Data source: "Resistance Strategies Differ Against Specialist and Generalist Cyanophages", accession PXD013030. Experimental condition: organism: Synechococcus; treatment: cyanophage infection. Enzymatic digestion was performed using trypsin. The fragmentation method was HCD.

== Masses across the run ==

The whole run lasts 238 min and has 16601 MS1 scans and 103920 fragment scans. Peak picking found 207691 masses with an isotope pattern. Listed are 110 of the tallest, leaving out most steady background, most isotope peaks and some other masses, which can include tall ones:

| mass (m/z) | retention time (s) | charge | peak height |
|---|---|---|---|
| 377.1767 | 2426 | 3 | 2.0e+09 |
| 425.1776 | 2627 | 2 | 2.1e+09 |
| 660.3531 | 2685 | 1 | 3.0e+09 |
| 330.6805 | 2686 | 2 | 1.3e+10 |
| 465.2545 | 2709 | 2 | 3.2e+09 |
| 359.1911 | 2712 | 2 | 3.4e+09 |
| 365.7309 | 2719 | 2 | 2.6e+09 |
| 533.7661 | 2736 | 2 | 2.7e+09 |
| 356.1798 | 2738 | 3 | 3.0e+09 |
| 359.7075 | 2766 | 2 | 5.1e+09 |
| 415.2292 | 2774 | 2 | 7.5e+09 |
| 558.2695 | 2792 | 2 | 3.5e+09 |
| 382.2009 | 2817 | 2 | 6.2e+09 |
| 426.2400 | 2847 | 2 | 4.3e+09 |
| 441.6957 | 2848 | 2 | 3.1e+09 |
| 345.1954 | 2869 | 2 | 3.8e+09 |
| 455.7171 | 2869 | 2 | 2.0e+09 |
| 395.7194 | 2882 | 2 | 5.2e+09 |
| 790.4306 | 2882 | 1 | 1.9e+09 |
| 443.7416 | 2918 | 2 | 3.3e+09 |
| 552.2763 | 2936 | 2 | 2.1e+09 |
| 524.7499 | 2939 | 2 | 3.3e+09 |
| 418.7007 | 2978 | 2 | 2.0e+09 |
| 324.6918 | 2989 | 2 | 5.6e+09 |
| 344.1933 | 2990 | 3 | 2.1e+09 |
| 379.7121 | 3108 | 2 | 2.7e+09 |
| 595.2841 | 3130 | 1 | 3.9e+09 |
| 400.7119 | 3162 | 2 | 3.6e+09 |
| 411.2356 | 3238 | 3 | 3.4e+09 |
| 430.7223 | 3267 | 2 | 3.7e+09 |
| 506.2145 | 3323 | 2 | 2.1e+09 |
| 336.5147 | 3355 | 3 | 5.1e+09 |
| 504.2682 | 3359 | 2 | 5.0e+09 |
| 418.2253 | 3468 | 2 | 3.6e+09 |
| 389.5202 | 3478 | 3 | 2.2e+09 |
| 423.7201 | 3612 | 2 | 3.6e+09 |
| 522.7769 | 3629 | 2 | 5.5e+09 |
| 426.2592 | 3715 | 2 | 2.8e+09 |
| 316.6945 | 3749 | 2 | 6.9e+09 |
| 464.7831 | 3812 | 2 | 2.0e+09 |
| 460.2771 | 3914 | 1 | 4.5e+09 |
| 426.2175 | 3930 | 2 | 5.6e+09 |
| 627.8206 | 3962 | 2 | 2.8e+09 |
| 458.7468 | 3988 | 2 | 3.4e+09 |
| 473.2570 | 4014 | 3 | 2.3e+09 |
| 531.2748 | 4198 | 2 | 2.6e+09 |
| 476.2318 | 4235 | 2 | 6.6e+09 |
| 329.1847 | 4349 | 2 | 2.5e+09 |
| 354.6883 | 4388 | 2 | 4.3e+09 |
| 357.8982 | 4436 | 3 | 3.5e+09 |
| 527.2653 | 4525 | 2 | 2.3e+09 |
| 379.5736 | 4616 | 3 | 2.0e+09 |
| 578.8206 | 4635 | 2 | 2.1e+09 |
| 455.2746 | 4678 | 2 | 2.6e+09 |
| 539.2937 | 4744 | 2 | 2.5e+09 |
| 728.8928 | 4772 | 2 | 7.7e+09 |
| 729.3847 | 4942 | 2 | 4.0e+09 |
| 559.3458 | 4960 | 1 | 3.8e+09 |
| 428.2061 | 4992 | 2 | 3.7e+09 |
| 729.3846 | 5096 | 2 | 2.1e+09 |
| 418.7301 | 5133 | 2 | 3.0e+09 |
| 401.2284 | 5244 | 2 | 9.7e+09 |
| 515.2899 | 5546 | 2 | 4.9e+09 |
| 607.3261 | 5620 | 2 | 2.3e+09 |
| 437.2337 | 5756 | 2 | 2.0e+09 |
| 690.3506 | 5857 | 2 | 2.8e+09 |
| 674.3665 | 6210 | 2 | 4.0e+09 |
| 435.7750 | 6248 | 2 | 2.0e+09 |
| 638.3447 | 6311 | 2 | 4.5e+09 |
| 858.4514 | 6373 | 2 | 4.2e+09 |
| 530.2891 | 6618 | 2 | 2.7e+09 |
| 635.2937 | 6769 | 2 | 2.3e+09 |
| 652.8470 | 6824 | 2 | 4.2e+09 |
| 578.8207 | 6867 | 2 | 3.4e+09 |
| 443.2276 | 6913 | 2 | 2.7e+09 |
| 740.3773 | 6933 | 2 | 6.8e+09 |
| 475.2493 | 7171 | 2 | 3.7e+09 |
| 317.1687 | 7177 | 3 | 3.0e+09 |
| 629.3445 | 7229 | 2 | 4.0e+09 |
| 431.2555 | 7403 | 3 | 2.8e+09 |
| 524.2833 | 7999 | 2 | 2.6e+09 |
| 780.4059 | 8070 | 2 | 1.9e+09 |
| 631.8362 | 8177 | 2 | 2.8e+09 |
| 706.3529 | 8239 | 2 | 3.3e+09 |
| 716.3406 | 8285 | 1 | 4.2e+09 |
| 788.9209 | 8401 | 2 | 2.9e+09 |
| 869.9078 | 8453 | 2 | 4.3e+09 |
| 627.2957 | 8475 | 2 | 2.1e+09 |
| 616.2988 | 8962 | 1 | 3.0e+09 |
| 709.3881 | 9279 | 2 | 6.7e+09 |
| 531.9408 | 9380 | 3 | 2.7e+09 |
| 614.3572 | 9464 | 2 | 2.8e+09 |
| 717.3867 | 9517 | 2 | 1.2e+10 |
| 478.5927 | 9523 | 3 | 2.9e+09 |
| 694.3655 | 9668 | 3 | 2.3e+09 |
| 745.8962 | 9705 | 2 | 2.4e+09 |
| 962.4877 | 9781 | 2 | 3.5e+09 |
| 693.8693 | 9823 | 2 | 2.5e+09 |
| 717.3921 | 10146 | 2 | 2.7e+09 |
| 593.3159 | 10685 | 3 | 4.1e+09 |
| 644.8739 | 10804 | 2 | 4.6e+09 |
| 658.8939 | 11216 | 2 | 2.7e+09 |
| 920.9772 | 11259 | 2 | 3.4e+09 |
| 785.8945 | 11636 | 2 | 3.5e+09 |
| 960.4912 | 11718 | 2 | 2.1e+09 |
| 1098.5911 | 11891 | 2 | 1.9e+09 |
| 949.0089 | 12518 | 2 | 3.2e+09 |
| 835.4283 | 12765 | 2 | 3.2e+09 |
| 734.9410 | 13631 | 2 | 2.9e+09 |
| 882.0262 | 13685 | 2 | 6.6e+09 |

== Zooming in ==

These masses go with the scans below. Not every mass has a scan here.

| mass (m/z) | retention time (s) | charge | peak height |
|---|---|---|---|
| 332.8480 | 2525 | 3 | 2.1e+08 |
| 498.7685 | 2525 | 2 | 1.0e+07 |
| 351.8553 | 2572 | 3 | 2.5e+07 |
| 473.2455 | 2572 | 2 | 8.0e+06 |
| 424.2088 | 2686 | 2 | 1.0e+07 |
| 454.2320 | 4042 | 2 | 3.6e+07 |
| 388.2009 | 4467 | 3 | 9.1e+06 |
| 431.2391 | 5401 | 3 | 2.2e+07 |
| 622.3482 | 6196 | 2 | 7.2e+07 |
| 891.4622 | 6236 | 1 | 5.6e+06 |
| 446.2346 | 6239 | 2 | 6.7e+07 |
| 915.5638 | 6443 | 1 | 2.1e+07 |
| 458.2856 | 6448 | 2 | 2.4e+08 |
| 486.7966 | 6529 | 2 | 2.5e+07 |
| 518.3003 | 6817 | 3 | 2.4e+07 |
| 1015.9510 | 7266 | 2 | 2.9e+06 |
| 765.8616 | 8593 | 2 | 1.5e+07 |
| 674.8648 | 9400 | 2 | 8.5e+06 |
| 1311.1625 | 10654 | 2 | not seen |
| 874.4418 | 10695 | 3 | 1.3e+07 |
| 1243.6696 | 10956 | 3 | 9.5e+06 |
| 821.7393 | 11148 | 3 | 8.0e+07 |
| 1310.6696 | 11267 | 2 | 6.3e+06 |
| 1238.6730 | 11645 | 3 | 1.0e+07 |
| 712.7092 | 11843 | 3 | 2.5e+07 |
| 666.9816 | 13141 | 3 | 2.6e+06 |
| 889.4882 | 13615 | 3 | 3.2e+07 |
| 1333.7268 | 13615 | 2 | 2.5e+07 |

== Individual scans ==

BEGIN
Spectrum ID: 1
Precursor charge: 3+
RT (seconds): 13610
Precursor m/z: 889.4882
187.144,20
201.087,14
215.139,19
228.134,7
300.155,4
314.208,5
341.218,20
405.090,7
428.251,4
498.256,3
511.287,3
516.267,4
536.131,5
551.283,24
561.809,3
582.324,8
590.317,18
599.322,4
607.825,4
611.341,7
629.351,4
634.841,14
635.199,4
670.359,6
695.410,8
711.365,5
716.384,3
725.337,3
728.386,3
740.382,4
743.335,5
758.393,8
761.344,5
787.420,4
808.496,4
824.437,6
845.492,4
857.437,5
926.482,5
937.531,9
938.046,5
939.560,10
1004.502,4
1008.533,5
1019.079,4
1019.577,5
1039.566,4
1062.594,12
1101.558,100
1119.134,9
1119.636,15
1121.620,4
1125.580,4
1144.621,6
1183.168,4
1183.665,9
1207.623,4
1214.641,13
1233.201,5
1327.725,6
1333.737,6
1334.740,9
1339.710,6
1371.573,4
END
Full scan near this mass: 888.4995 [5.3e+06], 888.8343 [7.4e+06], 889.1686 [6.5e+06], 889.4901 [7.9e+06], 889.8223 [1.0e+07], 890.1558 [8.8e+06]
Candidate peptides:
- TIVDSIEPALTGAALIPFEQATSPPK | 90%
Labelled peaks: a2 at 187.14; b2 at 215.14; b3 at 314.21; y3 at 341.22; y4 at 428.25; b5-H2O at 498.26; y5-H2O at 511.29; b5 at 516.27; y10++ at 551.28; y6-H2O at 582.32; y11++ at 607.83; b6-H2O at 611.34; b6 at 629.35; y7-NH3 at 711.37; b7-H2O at 740.38; b7 at 758.39; y8 at 857.44; b9 at 926.48; y9 at 1004.50; b10 at 1039.57; y10 at 1101.56; y11 at 1214.64; y12 at 1327.73; b14 at 1339.71

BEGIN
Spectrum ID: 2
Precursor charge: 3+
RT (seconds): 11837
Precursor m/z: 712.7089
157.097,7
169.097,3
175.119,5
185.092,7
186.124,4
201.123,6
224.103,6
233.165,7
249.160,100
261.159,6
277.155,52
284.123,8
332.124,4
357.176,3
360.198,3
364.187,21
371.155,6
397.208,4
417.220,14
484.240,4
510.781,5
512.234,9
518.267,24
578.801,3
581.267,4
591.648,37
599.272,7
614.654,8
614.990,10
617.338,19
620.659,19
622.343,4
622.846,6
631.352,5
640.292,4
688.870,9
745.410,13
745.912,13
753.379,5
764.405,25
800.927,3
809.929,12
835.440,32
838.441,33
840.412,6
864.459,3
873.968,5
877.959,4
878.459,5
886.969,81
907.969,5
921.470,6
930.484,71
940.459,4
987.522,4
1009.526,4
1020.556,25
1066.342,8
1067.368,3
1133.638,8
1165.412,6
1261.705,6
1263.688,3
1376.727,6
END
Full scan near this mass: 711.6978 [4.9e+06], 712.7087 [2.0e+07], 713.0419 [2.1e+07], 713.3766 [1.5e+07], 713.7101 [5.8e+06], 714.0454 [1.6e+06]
Candidate peptides:
- YLSPGELDQIK[+57.0215]AFVTGGQR | 90%
Labelled peaks: int(SP-CO) at 157.10; y1 at 175.12; int(SP) at 185.09; int(LS) at 201.12; a2 at 249.16; b2 at 277.16; int(PGE) at 284.12; int(LDQ) at 357.18; y3 at 360.20; b3 at 364.19; int(SPGE) at 371.16; int(PGEL) at 397.21; y4 at 417.22; y9++ at 510.78; int(PGELD) at 512.23; b5 at 518.27; y16+++ at 591.65; y6 at 617.34; y17+++ at 620.66; y11-H2O++ at 622.34; y11-NH3++ at 622.85; y11++ at 631.35; int(PGELDQ) at 640.29; y12++ at 688.87; y13++ at 745.41; y13++ M+1 at 745.91; y7 at 764.41; b14-H2O++ at 800.93; b14++ at 809.93; y8 at 835.44; y15++ at 838.44; y16-H2O++ at 877.96; y16-NH3++ at 878.46; y16++ at 886.97; y17-H2O++ at 921.47; y17++ at 930.48; y9 at 1020.56; y10 at 1133.64; y11 at 1261.71; y12 at 1376.73

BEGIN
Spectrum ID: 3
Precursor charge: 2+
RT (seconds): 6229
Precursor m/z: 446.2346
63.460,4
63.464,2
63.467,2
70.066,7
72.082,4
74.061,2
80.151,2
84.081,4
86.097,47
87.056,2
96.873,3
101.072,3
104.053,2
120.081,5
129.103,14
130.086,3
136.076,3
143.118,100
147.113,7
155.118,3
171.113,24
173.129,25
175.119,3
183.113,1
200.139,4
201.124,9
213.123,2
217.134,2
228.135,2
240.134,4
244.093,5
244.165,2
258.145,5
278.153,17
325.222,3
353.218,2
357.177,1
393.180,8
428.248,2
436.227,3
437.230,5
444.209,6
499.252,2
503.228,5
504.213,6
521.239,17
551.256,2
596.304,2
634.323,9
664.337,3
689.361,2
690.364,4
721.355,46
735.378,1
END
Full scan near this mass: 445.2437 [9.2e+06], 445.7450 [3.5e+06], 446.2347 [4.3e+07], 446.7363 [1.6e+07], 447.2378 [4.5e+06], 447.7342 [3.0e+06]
Candidate peptides:
- GLSIQDMK | 99%
Labelled peaks: Imm-K-NH3 at 84.08; Imm-L/I at 86.10; Imm-Q at 101.07; Imm-M at 104.05; y1-H2O at 129.10; y1-NH3 at 130.09; a2 at 143.12; y1 at 147.11; b2 at 171.11; int(LS-CO) at 173.13; int(LS-H2O) at 183.11; int(LS) at 201.12; b3-H2O at 240.13; int(QD) at 244.09; b3 at 258.15; y2 at 278.15; b4-H2O at 353.22; int(IQD) at 357.18; y3 at 393.18; parent-H2O++ at 437.23; int(SIQD) at 444.21; y4-H2O at 503.23; y4-NH3 at 504.21; y4 at 521.24; b6-H2O at 596.30; y5 at 634.32; y6 at 721.36

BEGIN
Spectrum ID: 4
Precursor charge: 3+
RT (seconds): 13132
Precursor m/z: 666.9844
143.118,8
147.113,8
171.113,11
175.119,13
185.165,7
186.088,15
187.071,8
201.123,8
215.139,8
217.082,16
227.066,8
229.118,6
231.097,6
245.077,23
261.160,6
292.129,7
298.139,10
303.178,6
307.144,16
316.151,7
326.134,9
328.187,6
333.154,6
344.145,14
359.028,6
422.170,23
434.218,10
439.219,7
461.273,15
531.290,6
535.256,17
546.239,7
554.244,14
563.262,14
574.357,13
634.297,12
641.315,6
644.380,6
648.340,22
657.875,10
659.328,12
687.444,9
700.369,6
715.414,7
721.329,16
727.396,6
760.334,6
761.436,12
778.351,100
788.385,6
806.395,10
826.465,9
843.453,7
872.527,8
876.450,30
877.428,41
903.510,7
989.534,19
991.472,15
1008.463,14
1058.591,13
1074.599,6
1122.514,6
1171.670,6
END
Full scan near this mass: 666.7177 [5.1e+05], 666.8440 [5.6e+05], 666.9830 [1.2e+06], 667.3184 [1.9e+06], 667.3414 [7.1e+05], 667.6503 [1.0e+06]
Candidate peptides:
- TDVTELFGQMVGSAEMQR | 99%
Labelled peaks: y1 at 175.12; int(GQ) at 186.09; int(VT) at 201.12; b2 at 217.08; int(TE) at 231.10; int(LF) at 261.16; b3-H2O at 298.14; y2 at 303.18; b3 at 316.15; int(FGQ) at 333.15; y3 at 434.22; y8++ at 439.22; b5 at 546.24; y4 at 563.26; y5 at 634.30; b6-H2O at 641.32; b6 at 659.33; y6 at 721.33; y7-H2O at 760.33; y7 at 778.35; b7-H2O at 788.39; b7 at 806.40; y8 at 877.43; b9 at 991.47; y9 at 1008.46; b10 at 1122.51

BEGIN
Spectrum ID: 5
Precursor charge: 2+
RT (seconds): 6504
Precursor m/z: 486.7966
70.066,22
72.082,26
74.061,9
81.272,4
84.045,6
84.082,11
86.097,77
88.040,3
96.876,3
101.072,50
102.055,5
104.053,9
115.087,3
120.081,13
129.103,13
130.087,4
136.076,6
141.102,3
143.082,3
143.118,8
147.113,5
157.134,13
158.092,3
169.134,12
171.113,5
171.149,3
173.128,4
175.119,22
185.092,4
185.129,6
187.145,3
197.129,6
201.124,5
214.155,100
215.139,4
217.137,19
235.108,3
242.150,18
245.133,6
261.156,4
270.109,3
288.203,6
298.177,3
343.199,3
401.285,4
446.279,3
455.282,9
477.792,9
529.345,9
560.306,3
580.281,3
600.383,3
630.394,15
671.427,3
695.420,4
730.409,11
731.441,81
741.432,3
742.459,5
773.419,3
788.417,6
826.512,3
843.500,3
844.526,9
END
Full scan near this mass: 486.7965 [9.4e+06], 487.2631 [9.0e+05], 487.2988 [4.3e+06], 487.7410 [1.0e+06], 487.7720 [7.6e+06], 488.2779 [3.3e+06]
Candidate peptides:
- [+57.0215]-ALTTQLIR | 85%
Labelled peaks: Imm-T at 74.06; Imm-Q-NH3 at 84.05; Imm-L/I at 86.10; a1 at 101.07; y1-NH3 at 158.09; y1 at 175.12; int(LT-CO) at 187.15; int(LT-H2O) at 197.13; a2 at 214.16; int(LT) at 215.14; b2 at 242.15; y2 at 288.20; b3 at 343.20; y3 at 401.29; parent-H2O++ at 477.79; y4 at 529.35; y5 at 630.39; y6 at 731.44; y7-H2O at 826.51; y7 at 844.53

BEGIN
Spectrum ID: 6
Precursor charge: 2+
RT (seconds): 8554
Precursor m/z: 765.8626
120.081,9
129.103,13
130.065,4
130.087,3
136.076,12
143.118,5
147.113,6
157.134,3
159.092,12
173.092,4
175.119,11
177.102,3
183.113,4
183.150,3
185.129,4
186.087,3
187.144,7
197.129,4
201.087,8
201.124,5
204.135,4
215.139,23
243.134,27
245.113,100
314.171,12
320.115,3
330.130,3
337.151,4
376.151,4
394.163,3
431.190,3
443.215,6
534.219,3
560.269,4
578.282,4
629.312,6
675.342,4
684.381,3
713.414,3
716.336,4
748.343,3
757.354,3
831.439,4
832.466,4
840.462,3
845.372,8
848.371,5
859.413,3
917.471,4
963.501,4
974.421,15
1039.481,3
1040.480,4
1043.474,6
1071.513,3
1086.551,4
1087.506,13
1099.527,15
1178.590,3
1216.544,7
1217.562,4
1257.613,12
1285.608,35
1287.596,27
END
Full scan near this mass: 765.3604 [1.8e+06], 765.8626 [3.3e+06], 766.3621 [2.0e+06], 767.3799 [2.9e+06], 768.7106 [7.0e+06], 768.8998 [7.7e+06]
Candidate peptides: no confident match
Seems to contain ions of: LEAELEEREWPE (2+), giving b2 at 243.13; y2 at 245.11; b3 at 314.17; y3 at 431.19; b4 at 443.22; y5 at 716.34; y7 at 974.42; y8 at 1087.51; b9 at 1099.53; y9 at 1216.54; b10 at 1285.61

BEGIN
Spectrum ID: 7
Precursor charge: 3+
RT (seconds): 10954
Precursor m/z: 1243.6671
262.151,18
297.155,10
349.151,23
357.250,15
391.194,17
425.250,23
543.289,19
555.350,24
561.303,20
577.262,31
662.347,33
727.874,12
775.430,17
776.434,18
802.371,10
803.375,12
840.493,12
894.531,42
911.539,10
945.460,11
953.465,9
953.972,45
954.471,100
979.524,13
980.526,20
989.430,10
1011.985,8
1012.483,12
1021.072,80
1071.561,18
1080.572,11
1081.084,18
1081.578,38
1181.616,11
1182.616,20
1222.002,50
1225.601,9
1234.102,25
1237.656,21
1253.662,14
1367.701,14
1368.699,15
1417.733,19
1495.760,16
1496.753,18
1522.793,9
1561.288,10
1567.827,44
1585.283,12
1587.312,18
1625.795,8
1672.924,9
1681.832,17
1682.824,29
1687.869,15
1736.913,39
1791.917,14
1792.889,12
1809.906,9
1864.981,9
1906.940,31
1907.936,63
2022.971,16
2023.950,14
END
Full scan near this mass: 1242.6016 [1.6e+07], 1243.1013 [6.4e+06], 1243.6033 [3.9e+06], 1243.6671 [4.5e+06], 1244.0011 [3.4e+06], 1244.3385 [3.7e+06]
Candidate peptides:
- RTGLDALIAC[+57.0215]PANTLPAQKPEAEGM[+15.9949]VIPIEPTPLK selected as M+1 | 85%
Labelled peaks: int(PAQ) at 297.16; y3 at 357.25; int(PAQK) at 425.25; b5 at 543.29; y5 at 555.35; b14++ at 727.87; b8 at 840.49; y8 at 894.53; b9 at 911.54; b10 at 1071.56; y20++ at 1081.08; y20++ M+1 at 1081.58; parent-CH4SO+++ at 1222.00; parent-NH3+++ at 1237.66; b27++ at 1417.73; b29++ at 1522.79; b15 at 1567.83; b30++ at 1587.31; y16-CH4SO at 1672.92; y16 at 1736.91

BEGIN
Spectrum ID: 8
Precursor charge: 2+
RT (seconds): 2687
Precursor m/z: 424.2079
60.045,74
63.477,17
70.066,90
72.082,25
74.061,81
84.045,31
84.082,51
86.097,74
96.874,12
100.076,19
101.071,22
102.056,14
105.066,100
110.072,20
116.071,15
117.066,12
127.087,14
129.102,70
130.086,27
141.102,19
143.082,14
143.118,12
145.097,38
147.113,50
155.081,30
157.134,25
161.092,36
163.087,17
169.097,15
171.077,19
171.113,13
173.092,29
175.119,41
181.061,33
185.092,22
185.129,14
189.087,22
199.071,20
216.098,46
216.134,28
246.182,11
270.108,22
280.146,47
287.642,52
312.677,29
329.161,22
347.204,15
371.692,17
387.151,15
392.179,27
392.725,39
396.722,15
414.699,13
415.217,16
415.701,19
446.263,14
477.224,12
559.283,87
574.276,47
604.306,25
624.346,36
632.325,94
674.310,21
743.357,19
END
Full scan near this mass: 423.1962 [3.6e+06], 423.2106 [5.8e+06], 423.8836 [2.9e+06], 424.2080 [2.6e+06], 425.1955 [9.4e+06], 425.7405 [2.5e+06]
Candidate peptides: unassigned

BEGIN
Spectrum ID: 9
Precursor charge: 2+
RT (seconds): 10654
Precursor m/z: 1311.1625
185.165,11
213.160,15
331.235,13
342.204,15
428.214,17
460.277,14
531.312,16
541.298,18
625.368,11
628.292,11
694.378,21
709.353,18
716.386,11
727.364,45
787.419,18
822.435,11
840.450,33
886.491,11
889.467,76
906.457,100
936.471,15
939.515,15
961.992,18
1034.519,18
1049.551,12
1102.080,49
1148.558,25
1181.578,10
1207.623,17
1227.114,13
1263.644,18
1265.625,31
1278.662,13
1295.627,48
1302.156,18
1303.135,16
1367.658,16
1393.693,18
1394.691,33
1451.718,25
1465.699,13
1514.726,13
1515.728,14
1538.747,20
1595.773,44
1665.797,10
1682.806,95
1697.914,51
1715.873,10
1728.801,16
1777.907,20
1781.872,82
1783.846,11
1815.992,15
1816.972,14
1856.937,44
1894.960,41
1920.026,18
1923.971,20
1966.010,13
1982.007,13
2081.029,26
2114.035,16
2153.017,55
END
Candidate peptides:
- VIEAGAN[+0.9840]AIVSGSGVFNQPDYAEAIK | 98%
Labelled peaks: a2 at 185.17; b2 at 213.16; y3 at 331.24; b3 at 342.20; y4 at 460.28; y5 at 531.31; b6 at 541.30; y6 at 694.38; b8-H2O at 709.35; b8 at 727.36; b9-H2O at 822.44; b9 at 840.45; y8 at 906.46; b10 at 939.52; y9 at 1034.52; y10 at 1148.56; y11 at 1295.63; parent-H2O++ at 1302.16; y12 at 1394.69; y13 at 1451.72; y14 at 1538.75; y15 at 1595.77; y16 at 1682.81; b18 at 1715.87; y17 at 1781.87; y18 at 1894.96; y19 at 1966.01; y20 at 2081.03

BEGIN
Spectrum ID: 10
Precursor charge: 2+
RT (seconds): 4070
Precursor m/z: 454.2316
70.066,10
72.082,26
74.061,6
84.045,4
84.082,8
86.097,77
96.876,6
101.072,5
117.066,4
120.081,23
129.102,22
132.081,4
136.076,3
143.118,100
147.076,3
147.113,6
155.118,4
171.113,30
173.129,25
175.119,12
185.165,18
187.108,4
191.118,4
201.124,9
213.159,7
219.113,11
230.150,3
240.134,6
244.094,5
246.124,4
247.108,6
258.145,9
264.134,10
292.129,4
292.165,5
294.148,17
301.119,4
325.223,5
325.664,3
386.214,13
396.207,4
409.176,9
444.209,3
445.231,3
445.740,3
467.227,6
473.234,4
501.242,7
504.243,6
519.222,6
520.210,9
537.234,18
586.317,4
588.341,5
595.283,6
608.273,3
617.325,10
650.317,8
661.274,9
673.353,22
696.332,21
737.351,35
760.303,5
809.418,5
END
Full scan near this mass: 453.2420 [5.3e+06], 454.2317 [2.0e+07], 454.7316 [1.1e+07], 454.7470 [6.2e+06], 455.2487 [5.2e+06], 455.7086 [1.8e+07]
Against scan 3, the neutral mass is about 15.99 Da heavier. Shared peaks include that scan's b2, b3 and y1. Shifted by that mass: that scan's y2 to 294.15, y3 to 409.18, y4 to 537.23, y5 to 650.32, y6 to 737.35.
Candidate peptides:
- GLSIQDM[+15.9949]K | 99%
Labelled peaks: Imm-Q-NH3 at 84.05; Imm-K-NH3 at 84.08; Imm-L/I at 86.10; Imm-Q at 101.07; y1-H2O at 129.10; a2 at 143.12; y1 at 147.11; b2 at 171.11; int(LS-CO) at 173.13; int(LS) at 201.12; a3 at 230.15; b3-H2O at 240.13; int(QD) at 244.09; b3 at 258.15; y2 at 294.15; y5++ at 325.66; y3 at 409.18; int(SIQD) at 444.21; parent-H2O++ at 445.23; y4-CH4SO at 473.23; y4-H2O at 519.22; y4-NH3 at 520.21; y4 at 537.23; y5-CH4SO at 586.32; y5 at 650.32; y6-CH4SO at 673.35; y6 at 737.35

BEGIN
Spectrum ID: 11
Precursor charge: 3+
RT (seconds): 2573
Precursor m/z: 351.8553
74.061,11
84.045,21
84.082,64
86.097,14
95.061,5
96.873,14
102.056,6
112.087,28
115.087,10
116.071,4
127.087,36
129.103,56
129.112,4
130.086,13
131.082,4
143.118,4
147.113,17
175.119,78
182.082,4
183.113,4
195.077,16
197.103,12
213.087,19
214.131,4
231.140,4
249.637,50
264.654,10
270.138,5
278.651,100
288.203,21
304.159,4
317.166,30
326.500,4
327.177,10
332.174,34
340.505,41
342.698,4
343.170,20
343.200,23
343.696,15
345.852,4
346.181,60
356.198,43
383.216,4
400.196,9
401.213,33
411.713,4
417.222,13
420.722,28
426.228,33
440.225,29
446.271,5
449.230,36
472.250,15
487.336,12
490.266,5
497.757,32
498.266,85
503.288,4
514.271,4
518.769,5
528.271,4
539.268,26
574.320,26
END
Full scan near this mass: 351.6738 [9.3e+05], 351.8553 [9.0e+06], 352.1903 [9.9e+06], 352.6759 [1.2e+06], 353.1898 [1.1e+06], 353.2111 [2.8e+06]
Candidate peptides:
- [+57.0215]-REGRPPER | 85%
Labelled peaks: Imm-E-H2O at 84.05; Imm-E at 102.06; Imm-R-NH3 at 112.09; Imm-R at 129.11; y1 at 175.12; b1 at 214.13; y4++ at 249.64; b4-NH3++ at 270.14; b4++ at 278.65; y2 at 304.16; b5++ at 327.18; b2 at 343.17; parent-H2O+++ at 345.85; parent-NH3+++ at 346.18; y6++ at 356.20; b3 at 400.20; y3 at 401.21; y7-H2O++ at 411.71; y7++ at 420.72; b7++ at 440.23; y4 at 498.27; b4-NH3 at 539.27

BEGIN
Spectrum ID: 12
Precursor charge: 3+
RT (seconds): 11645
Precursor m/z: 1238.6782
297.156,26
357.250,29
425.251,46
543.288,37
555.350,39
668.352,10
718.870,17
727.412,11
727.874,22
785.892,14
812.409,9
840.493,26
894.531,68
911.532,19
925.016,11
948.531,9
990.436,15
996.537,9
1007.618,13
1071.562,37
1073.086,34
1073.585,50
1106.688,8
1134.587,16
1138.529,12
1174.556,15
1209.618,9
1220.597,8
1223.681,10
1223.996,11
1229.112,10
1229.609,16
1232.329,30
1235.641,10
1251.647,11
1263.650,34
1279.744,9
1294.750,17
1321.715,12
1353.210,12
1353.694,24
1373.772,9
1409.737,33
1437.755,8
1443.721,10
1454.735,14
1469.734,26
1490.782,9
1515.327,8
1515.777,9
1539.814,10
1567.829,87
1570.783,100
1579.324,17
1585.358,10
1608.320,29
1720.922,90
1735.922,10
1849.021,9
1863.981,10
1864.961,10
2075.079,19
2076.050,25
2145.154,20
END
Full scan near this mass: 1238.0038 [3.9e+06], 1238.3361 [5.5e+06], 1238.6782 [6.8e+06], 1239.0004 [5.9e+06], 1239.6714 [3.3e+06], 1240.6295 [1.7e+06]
Candidate peptides:
- RTGLDALIAC[+57.0215]PANTLPAQKPEAEGMVIPIEPTPLK selected as M+2 | 90%
Labelled peaks: int(PAQ) at 297.16; y3 at 357.25; int(PAQK) at 425.25; b5 at 543.29; y5 at 555.35; b13-H2O++ at 668.35; b14-H2O++ at 718.87; b7 at 727.41; b14++ at 727.87; b8 at 840.49; y8 at 894.53; b9 at 911.53; y17++ at 925.02; b19++ at 996.54; y9 at 1007.62; b10 at 1071.56; y20++ at 1073.09; y20++ M+1 at 1073.59; y10 at 1106.69; b23++ at 1209.62; parent-NH3+++ at 1232.33; y12 at 1294.75; b13 at 1353.69; b27++ at 1409.74; b14 at 1454.74; b15 at 1567.83; b30++ at 1579.32; y30++ at 1585.36; y16 at 1720.92; b17 at 1735.92; y17 at 1849.02; b18 at 1863.98; y20 at 2145.15

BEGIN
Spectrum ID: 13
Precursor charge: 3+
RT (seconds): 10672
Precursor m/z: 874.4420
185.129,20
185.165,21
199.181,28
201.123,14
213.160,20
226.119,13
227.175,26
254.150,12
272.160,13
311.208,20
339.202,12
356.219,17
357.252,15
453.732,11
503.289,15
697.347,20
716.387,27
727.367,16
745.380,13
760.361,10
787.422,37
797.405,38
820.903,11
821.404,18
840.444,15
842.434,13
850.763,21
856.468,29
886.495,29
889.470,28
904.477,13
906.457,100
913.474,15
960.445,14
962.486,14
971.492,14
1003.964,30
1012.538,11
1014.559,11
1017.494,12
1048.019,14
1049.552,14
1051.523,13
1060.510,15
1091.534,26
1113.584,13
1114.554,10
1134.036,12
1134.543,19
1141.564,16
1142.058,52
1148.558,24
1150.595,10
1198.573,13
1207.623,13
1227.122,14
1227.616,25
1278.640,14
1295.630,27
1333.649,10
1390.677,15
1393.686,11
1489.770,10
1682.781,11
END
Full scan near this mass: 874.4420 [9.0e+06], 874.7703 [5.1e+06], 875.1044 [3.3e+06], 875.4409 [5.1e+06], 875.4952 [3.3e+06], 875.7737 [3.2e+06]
Same neutral mass as scan 9, at another charge and at about the same time. Recurring here: that scan's b2, b8, b9, y8, y10, y11 and y16.
Candidate peptides:
- VIEAGAN[+0.9840]AIVSGSGVFNQPDYAEAIK | 85%
Labelled peaks: a2 at 185.17; b2 at 213.16; y8++ at 453.73; b8 at 727.37; b9 at 840.44; y8 at 906.46; y9-NH3 at 1017.49; y10 at 1148.56; b14 at 1227.62; y11 at 1295.63; y16 at 1682.78

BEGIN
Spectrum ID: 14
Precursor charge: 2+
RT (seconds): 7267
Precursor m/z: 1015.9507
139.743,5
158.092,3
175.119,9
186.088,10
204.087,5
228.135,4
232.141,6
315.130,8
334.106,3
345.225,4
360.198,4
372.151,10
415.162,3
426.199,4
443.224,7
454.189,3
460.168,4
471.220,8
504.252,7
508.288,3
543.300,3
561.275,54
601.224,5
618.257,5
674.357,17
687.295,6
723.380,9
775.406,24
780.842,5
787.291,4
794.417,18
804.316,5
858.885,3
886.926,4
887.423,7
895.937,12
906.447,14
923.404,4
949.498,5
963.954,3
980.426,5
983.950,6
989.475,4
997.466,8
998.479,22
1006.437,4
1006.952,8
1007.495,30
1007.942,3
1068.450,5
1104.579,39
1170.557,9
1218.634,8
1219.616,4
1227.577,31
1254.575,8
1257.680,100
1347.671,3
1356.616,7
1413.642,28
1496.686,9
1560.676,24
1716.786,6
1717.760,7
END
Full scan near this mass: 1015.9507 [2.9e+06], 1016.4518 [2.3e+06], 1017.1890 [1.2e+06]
Candidate peptides:
- NAEGVM[+15.9949]GEGYTMTIGGSQGR | 99%
Labelled peaks: a2 at 158.09; y1 at 175.12; b2 at 186.09; int(IGG) at 228.14; y2 at 232.14; b3 at 315.13; int(M[+15.9949]GE) at 334.11; y3 at 360.20; b4 at 372.15; a5 at 443.22; b5-NH3 at 454.19; b5 at 471.22; y5 at 504.25; y6 at 561.28; b6-NH3 at 601.22; b6 at 618.26; y7 at 674.36; y8 at 775.41; y15++ at 780.84; b8-NH3 at 787.29; b8 at 804.32; y17++ at 858.89; y9 at 906.45; y18++ at 923.40; parent-CH4SO++ at 983.95; y10-H2O at 989.48; parent-H2O++ at 1006.95; y10 at 1007.50; y11 at 1170.56; y12 at 1227.58; y13 at 1356.62; y14 at 1413.64; y15-CH4SO at 1496.69; y15 at 1560.68

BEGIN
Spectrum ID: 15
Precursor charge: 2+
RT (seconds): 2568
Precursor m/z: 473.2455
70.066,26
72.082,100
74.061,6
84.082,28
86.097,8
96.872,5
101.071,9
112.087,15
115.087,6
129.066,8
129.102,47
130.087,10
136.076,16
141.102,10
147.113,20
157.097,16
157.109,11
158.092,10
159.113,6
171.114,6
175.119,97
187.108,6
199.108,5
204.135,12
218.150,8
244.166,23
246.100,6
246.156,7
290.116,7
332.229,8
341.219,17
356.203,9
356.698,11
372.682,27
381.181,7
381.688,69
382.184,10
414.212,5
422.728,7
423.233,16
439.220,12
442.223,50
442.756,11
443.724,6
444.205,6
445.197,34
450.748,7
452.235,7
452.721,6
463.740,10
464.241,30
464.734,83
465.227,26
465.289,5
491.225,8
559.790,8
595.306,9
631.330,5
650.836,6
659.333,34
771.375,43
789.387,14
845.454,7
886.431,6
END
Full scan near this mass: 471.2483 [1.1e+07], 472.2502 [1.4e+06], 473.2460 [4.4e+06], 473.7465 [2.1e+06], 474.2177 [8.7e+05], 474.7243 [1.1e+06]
Candidate peptides:
- RAQVGSGDR | 95%
Labelled peaks: Imm-V at 72.08; Imm-Q at 101.07; Imm-R-NH3 at 112.09; y1-H2O at 157.11; y1-NH3 at 158.09; y1 at 175.12; b3 at 356.20; parent-H2O++ at 464.24; parent-NH3++ at 464.73; y5 at 491.23; b8 at 771.38; y8 at 789.39

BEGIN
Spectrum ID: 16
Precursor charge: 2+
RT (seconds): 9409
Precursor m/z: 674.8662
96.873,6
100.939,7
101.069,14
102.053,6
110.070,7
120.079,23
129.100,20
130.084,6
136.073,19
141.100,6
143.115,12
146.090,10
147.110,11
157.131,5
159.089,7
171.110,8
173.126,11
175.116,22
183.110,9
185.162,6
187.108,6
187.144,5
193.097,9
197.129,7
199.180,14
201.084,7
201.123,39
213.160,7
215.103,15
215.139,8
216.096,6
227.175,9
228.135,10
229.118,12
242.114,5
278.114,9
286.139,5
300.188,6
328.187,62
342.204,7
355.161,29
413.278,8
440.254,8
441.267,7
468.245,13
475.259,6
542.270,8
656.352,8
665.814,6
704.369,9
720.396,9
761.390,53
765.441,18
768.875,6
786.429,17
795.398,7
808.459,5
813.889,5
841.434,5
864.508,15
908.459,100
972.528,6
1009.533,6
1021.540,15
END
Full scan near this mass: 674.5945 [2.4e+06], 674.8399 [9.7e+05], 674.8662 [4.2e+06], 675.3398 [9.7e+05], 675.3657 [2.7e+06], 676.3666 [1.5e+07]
Candidate peptides:
- VDLIFGSNSQLR | 99%
Labelled peaks: Imm-Q at 101.07; Imm-F at 120.08; y1 at 175.12; a2 at 187.11; b2 at 215.10; a3 at 300.19; b3 at 328.19; int(DLI) at 342.20; a4 at 413.28; b4 at 441.27; y6 at 704.37; y7 at 761.39; y8 at 908.46; y9 at 1021.54

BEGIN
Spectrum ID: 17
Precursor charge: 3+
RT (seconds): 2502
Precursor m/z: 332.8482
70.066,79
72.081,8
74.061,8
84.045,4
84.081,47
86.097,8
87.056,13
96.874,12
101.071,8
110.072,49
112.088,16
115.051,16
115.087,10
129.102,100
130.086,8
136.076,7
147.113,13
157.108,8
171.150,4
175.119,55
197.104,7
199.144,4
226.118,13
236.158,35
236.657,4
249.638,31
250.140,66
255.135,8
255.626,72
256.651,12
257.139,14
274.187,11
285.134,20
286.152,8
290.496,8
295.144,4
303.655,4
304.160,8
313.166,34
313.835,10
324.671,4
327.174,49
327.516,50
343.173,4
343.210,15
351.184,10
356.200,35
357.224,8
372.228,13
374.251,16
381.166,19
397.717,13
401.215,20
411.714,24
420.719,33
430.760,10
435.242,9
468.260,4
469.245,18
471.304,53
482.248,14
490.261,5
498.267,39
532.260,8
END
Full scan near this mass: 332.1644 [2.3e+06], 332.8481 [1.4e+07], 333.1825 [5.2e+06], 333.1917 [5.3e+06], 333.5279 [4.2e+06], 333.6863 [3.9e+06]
Relative to scan 11, the neutral mass is about 57.02 Da lighter. The peaks in common include that scan's y1, y2, y3, y4, y4++, y6++ and y7++. Shifted by that mass, divided by the ion's charge: that scan's b2 to 286.15, b3 to 343.17, b4++ to 250.14, b7++ to 411.71.
Candidate peptides:
- REGRPPER | 90%
Labelled peaks: Imm-P at 70.07; Imm-E-H2O at 84.05; Imm-R-NH3 at 112.09; y1-H2O at 157.11; y1 at 175.12; y4++ at 249.64; b4++ at 250.14; b2 at 286.15; y2 at 304.16; parent-NH3+++ at 327.17; b3 at 343.17; y6++ at 356.20; y3 at 401.22; b7++ at 411.71; y7++ at 420.72; b4-NH3 at 482.25; y4 at 498.27

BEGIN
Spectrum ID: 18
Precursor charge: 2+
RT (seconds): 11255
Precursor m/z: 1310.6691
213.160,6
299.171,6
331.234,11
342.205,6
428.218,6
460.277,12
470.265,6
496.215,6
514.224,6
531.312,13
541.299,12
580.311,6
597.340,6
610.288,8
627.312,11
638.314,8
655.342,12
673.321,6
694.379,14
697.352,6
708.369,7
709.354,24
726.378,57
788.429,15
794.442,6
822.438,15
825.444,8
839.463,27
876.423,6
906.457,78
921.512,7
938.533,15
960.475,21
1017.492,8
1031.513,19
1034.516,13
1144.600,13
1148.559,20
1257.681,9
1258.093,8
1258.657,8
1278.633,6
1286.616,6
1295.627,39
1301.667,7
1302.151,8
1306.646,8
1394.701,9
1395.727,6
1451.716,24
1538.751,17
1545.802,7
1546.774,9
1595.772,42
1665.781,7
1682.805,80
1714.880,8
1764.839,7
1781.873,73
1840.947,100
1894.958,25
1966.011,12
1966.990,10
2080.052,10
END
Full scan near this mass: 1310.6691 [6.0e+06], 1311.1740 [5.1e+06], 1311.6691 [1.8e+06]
Relative to scan 13, this peptide measures about 0.98 Da lighter. The peaks in common include that scan's b2, y8, y10, y11 and y16. Shifted by that mass: that scan's b8 to 726.38, b9 to 839.46.
Candidate peptides:
- VIEAGANAIVSGSGVFNQPDYAEAIK | 99%
Labelled peaks: b2 at 213.16; int(NAI) at 299.17; y3 at 331.23; b3 at 342.21; y4 at 460.28; b5 at 470.27; y5 at 531.31; b6 at 541.30; b7-NH3 at 638.31; b7 at 655.34; y6 at 694.38; b8-H2O at 708.37; b8-NH3 at 709.35; b8 at 726.38; b9-NH3 at 822.44; b9 at 839.46; y8 at 906.46; b10-NH3 at 921.51; b10 at 938.53; y9-NH3 at 1017.49; y20-H2O++ at 1031.51; y9 at 1034.52; y10 at 1148.56; y11 at 1295.63; parent-H2O++ at 1301.67; parent-NH3++ at 1302.15; y12 at 1394.70; y13 at 1451.72; y14 at 1538.75; y15 at 1595.77; y16-NH3 at 1665.78; y16 at 1682.81; b18 at 1714.88; y17-NH3 at 1764.84; y17 at 1781.87; y18 at 1894.96; y19 at 1966.01; y20 at 2080.05

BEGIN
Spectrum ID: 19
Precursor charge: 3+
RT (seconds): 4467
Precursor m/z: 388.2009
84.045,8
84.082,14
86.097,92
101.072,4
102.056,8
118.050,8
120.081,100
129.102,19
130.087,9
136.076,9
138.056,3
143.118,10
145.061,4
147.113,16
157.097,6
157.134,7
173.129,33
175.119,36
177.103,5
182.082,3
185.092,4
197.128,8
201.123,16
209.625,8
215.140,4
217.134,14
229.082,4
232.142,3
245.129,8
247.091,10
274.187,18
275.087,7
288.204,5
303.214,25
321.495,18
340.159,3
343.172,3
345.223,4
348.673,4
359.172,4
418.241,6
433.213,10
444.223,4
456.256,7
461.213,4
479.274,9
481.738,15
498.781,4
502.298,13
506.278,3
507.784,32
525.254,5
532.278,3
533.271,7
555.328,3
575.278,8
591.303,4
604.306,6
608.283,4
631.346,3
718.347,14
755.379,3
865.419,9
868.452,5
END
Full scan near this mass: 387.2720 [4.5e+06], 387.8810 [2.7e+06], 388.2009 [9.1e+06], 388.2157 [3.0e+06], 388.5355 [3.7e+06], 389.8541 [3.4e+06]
Candidate peptides:
- ISPFNAN[+0.9840]DKR | 98%
Labelled peaks: Imm-K-NH3 at 84.08; Imm-L/I at 86.10; Imm-F at 120.08; int(SP-CO) at 157.10; a2 at 173.13; y1 at 175.12; int(SP) at 185.09; b2 at 201.12; y3++ at 209.63; int(PF-CO) at 217.13; int(PF) at 245.13; y2 at 303.21; y8+++ at 321.50; int(PFN) at 359.17; y3 at 418.24; y7++ at 433.21; y8++ at 481.74; y9++ at 525.25; y4 at 533.27; y5 at 604.31; y6 at 718.35; y7 at 865.42

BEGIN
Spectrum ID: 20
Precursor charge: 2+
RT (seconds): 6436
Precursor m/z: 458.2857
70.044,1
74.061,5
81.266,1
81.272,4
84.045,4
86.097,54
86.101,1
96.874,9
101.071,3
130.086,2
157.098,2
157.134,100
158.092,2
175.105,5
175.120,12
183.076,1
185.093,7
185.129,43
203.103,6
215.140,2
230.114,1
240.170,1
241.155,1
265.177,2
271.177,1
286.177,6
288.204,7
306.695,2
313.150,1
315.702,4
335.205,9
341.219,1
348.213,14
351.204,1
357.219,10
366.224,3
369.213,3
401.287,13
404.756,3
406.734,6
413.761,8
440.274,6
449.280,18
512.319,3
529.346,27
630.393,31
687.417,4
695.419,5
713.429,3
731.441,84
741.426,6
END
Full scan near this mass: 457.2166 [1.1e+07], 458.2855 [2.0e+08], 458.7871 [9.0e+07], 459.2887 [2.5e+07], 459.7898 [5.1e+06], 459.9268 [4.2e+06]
Relative to scan 5, this peptide measures about 57.02 Da lighter. Shared peaks include that scan's y1, y2, y3, y4, y5 and y6. Moved by the same mass: scan 5's b2 to 185.13, b3 to 286.18.
Candidate peptides:
- ALTTQLIR | 99%
Labelled peaks: Imm-T at 74.06; Imm-Q-NH3 at 84.05; Imm-L/I at 86.10; Imm-Q at 101.07; a2 at 157.13; y1-NH3 at 158.09; y1 at 175.12; int(TT-H2O) at 185.09; b2 at 185.13; int(TT) at 203.10; int(LT) at 215.14; int(TQ) at 230.11; y4++ at 265.18; y2-NH3 at 271.18; b3 at 286.18; y2 at 288.20; y5-H2O++ at 306.70; y5++ at 315.70; y6-H2O++ at 357.22; y6++ at 366.22; b4-H2O at 369.21; y3 at 401.29; y7-H2O++ at 413.76; parent-H2O++ at 449.28; y4-NH3 at 512.32; y4 at 529.35; y5 at 630.39; y6-H2O at 713.43; y6 at 731.44

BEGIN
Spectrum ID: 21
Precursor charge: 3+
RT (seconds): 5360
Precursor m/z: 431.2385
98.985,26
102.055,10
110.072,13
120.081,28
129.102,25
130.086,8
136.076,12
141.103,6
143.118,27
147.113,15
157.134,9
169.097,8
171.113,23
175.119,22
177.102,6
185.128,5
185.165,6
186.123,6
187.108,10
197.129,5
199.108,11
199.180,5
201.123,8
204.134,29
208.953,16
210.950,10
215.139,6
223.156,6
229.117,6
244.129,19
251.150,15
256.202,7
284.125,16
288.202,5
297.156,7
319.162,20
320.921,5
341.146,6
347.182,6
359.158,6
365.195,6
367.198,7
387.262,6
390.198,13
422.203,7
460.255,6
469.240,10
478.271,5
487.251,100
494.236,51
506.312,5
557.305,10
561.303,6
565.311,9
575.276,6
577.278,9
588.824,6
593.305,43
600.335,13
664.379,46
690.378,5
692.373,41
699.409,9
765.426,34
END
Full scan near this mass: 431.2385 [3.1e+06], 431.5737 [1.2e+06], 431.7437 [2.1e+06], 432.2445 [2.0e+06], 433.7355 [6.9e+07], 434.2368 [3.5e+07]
Candidate peptides:
- HLNEVVIPAN[+0.9840]GK | 99%
Labelled peaks: Imm-E at 102.06; Imm-H at 110.07; y1-H2O at 129.10; y1-NH3 at 130.09; int(PA-CO) at 141.10; y1 at 147.11; int(PA) at 169.10; y2-H2O at 186.12; y2-NH3 at 187.11; int(EV-CO) at 201.12; y2 at 204.13; a2 at 223.16; int(EV) at 229.12; y5++ at 244.13; b2 at 251.15; int(PAN[+0.9840]) at 284.13; b5++ at 297.16; y3 at 319.16; int(PAN[+0.9840]G) at 341.15; b3-H2O at 347.18; b3 at 365.20; y4 at 390.20; b9-H2O++ at 478.27; y5 at 487.25; b4 at 494.24; a5 at 565.31; b5 at 593.31; y6 at 600.34; a6 at 664.38; b6 at 692.37; y7 at 699.41

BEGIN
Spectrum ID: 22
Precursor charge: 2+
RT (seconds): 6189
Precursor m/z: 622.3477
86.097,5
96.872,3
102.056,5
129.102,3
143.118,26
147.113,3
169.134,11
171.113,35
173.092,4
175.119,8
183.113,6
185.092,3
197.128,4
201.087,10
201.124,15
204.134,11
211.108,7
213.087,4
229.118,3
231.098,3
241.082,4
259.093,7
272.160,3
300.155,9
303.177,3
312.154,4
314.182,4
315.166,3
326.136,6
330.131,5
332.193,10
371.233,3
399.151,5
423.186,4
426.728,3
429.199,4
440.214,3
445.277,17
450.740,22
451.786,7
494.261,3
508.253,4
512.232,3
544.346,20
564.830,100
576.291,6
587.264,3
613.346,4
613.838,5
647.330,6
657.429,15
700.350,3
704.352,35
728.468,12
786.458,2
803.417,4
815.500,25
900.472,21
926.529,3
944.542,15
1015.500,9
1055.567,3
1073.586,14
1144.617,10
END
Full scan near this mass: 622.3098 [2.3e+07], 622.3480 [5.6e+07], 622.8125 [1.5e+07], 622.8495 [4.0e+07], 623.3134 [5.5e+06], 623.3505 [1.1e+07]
Candidate peptides:
- VAEESAIVLQGK | 99%
Labelled peaks: Imm-L/I at 86.10; Imm-E at 102.06; y1-H2O at 129.10; a2 at 143.12; y1 at 147.11; b2 at 171.11; int(AE-CO) at 173.09; int(AE) at 201.09; y2 at 204.13; int(EE-CO) at 231.10; int(EE-H2O) at 241.08; int(EE) at 259.09; a3 at 272.16; b3 at 300.16; y3-H2O at 314.18; y3-NH3 at 315.17; int(AEE) at 330.13; y3 at 332.19; b4 at 429.20; y4 at 445.28; y5 at 544.35; b6 at 587.26; parent-H2O++ at 613.35; parent-NH3++ at 613.84; y6 at 657.43; b7 at 700.35; y7 at 728.47; y8 at 815.50; y9-H2O at 926.53; y9 at 944.54; y10-H2O at 1055.57; y10 at 1073.59; y11 at 1144.62

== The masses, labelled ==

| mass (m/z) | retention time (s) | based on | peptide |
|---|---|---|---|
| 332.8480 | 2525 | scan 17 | REGRPPER |
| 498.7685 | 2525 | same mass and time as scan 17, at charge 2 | REGRPPER |
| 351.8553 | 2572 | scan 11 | [+57.0215]-REGRPPER |
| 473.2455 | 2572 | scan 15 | RAQVGSGDR |
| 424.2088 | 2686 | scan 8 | unlabelled |
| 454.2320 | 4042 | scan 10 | GLSIQDM[+15.9949]K |
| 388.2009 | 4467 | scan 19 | ISPFNAN[+0.9840]DKR |
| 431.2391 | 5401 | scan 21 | HLNEVVIPAN[+0.9840]GK |
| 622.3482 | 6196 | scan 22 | VAEESAIVLQGK |
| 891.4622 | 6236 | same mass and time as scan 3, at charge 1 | GLSIQDMK |
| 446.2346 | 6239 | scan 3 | GLSIQDMK |
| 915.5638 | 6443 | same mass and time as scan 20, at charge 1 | ALTTQLIR |
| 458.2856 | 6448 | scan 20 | ALTTQLIR |
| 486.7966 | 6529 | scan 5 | [+57.0215]-ALTTQLIR |
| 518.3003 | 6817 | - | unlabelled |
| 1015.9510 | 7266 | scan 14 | NAEGVM[+15.9949]GEGYTMTIGGSQGR |
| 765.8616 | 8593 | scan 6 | unlabelled |
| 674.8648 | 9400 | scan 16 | VDLIFGSNSQLR |
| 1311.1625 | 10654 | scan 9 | VIEAGAN[+0.9840]AIVSGSGVFNQPDYAEAIK |
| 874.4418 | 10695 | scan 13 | VIEAGAN[+0.9840]AIVSGSGVFNQPDYAEAIK |
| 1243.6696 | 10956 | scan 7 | RTGLDALIAC[+57.0215]PANTLPAQKPEAEGM[+15.9949]VIPIEPTPLK selected as M+1 |
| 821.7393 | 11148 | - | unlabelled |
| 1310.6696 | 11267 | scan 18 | VIEAGANAIVSGSGVFNQPDYAEAIK |
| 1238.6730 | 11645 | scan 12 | RTGLDALIAC[+57.0215]PANTLPAQKPEAEGMVIPIEPTPLK selected as M+2 |
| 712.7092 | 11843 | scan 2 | YLSPGELDQIK[+57.0215]AFVTGGQR |
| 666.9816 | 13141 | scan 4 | TDVTELFGQMVGSAEMQR |
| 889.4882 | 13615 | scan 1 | TIVDSIEPALTGAALIPFEQATSPPK |
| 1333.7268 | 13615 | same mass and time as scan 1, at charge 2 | TIVDSIEPALTGAALIPFEQATSPPK |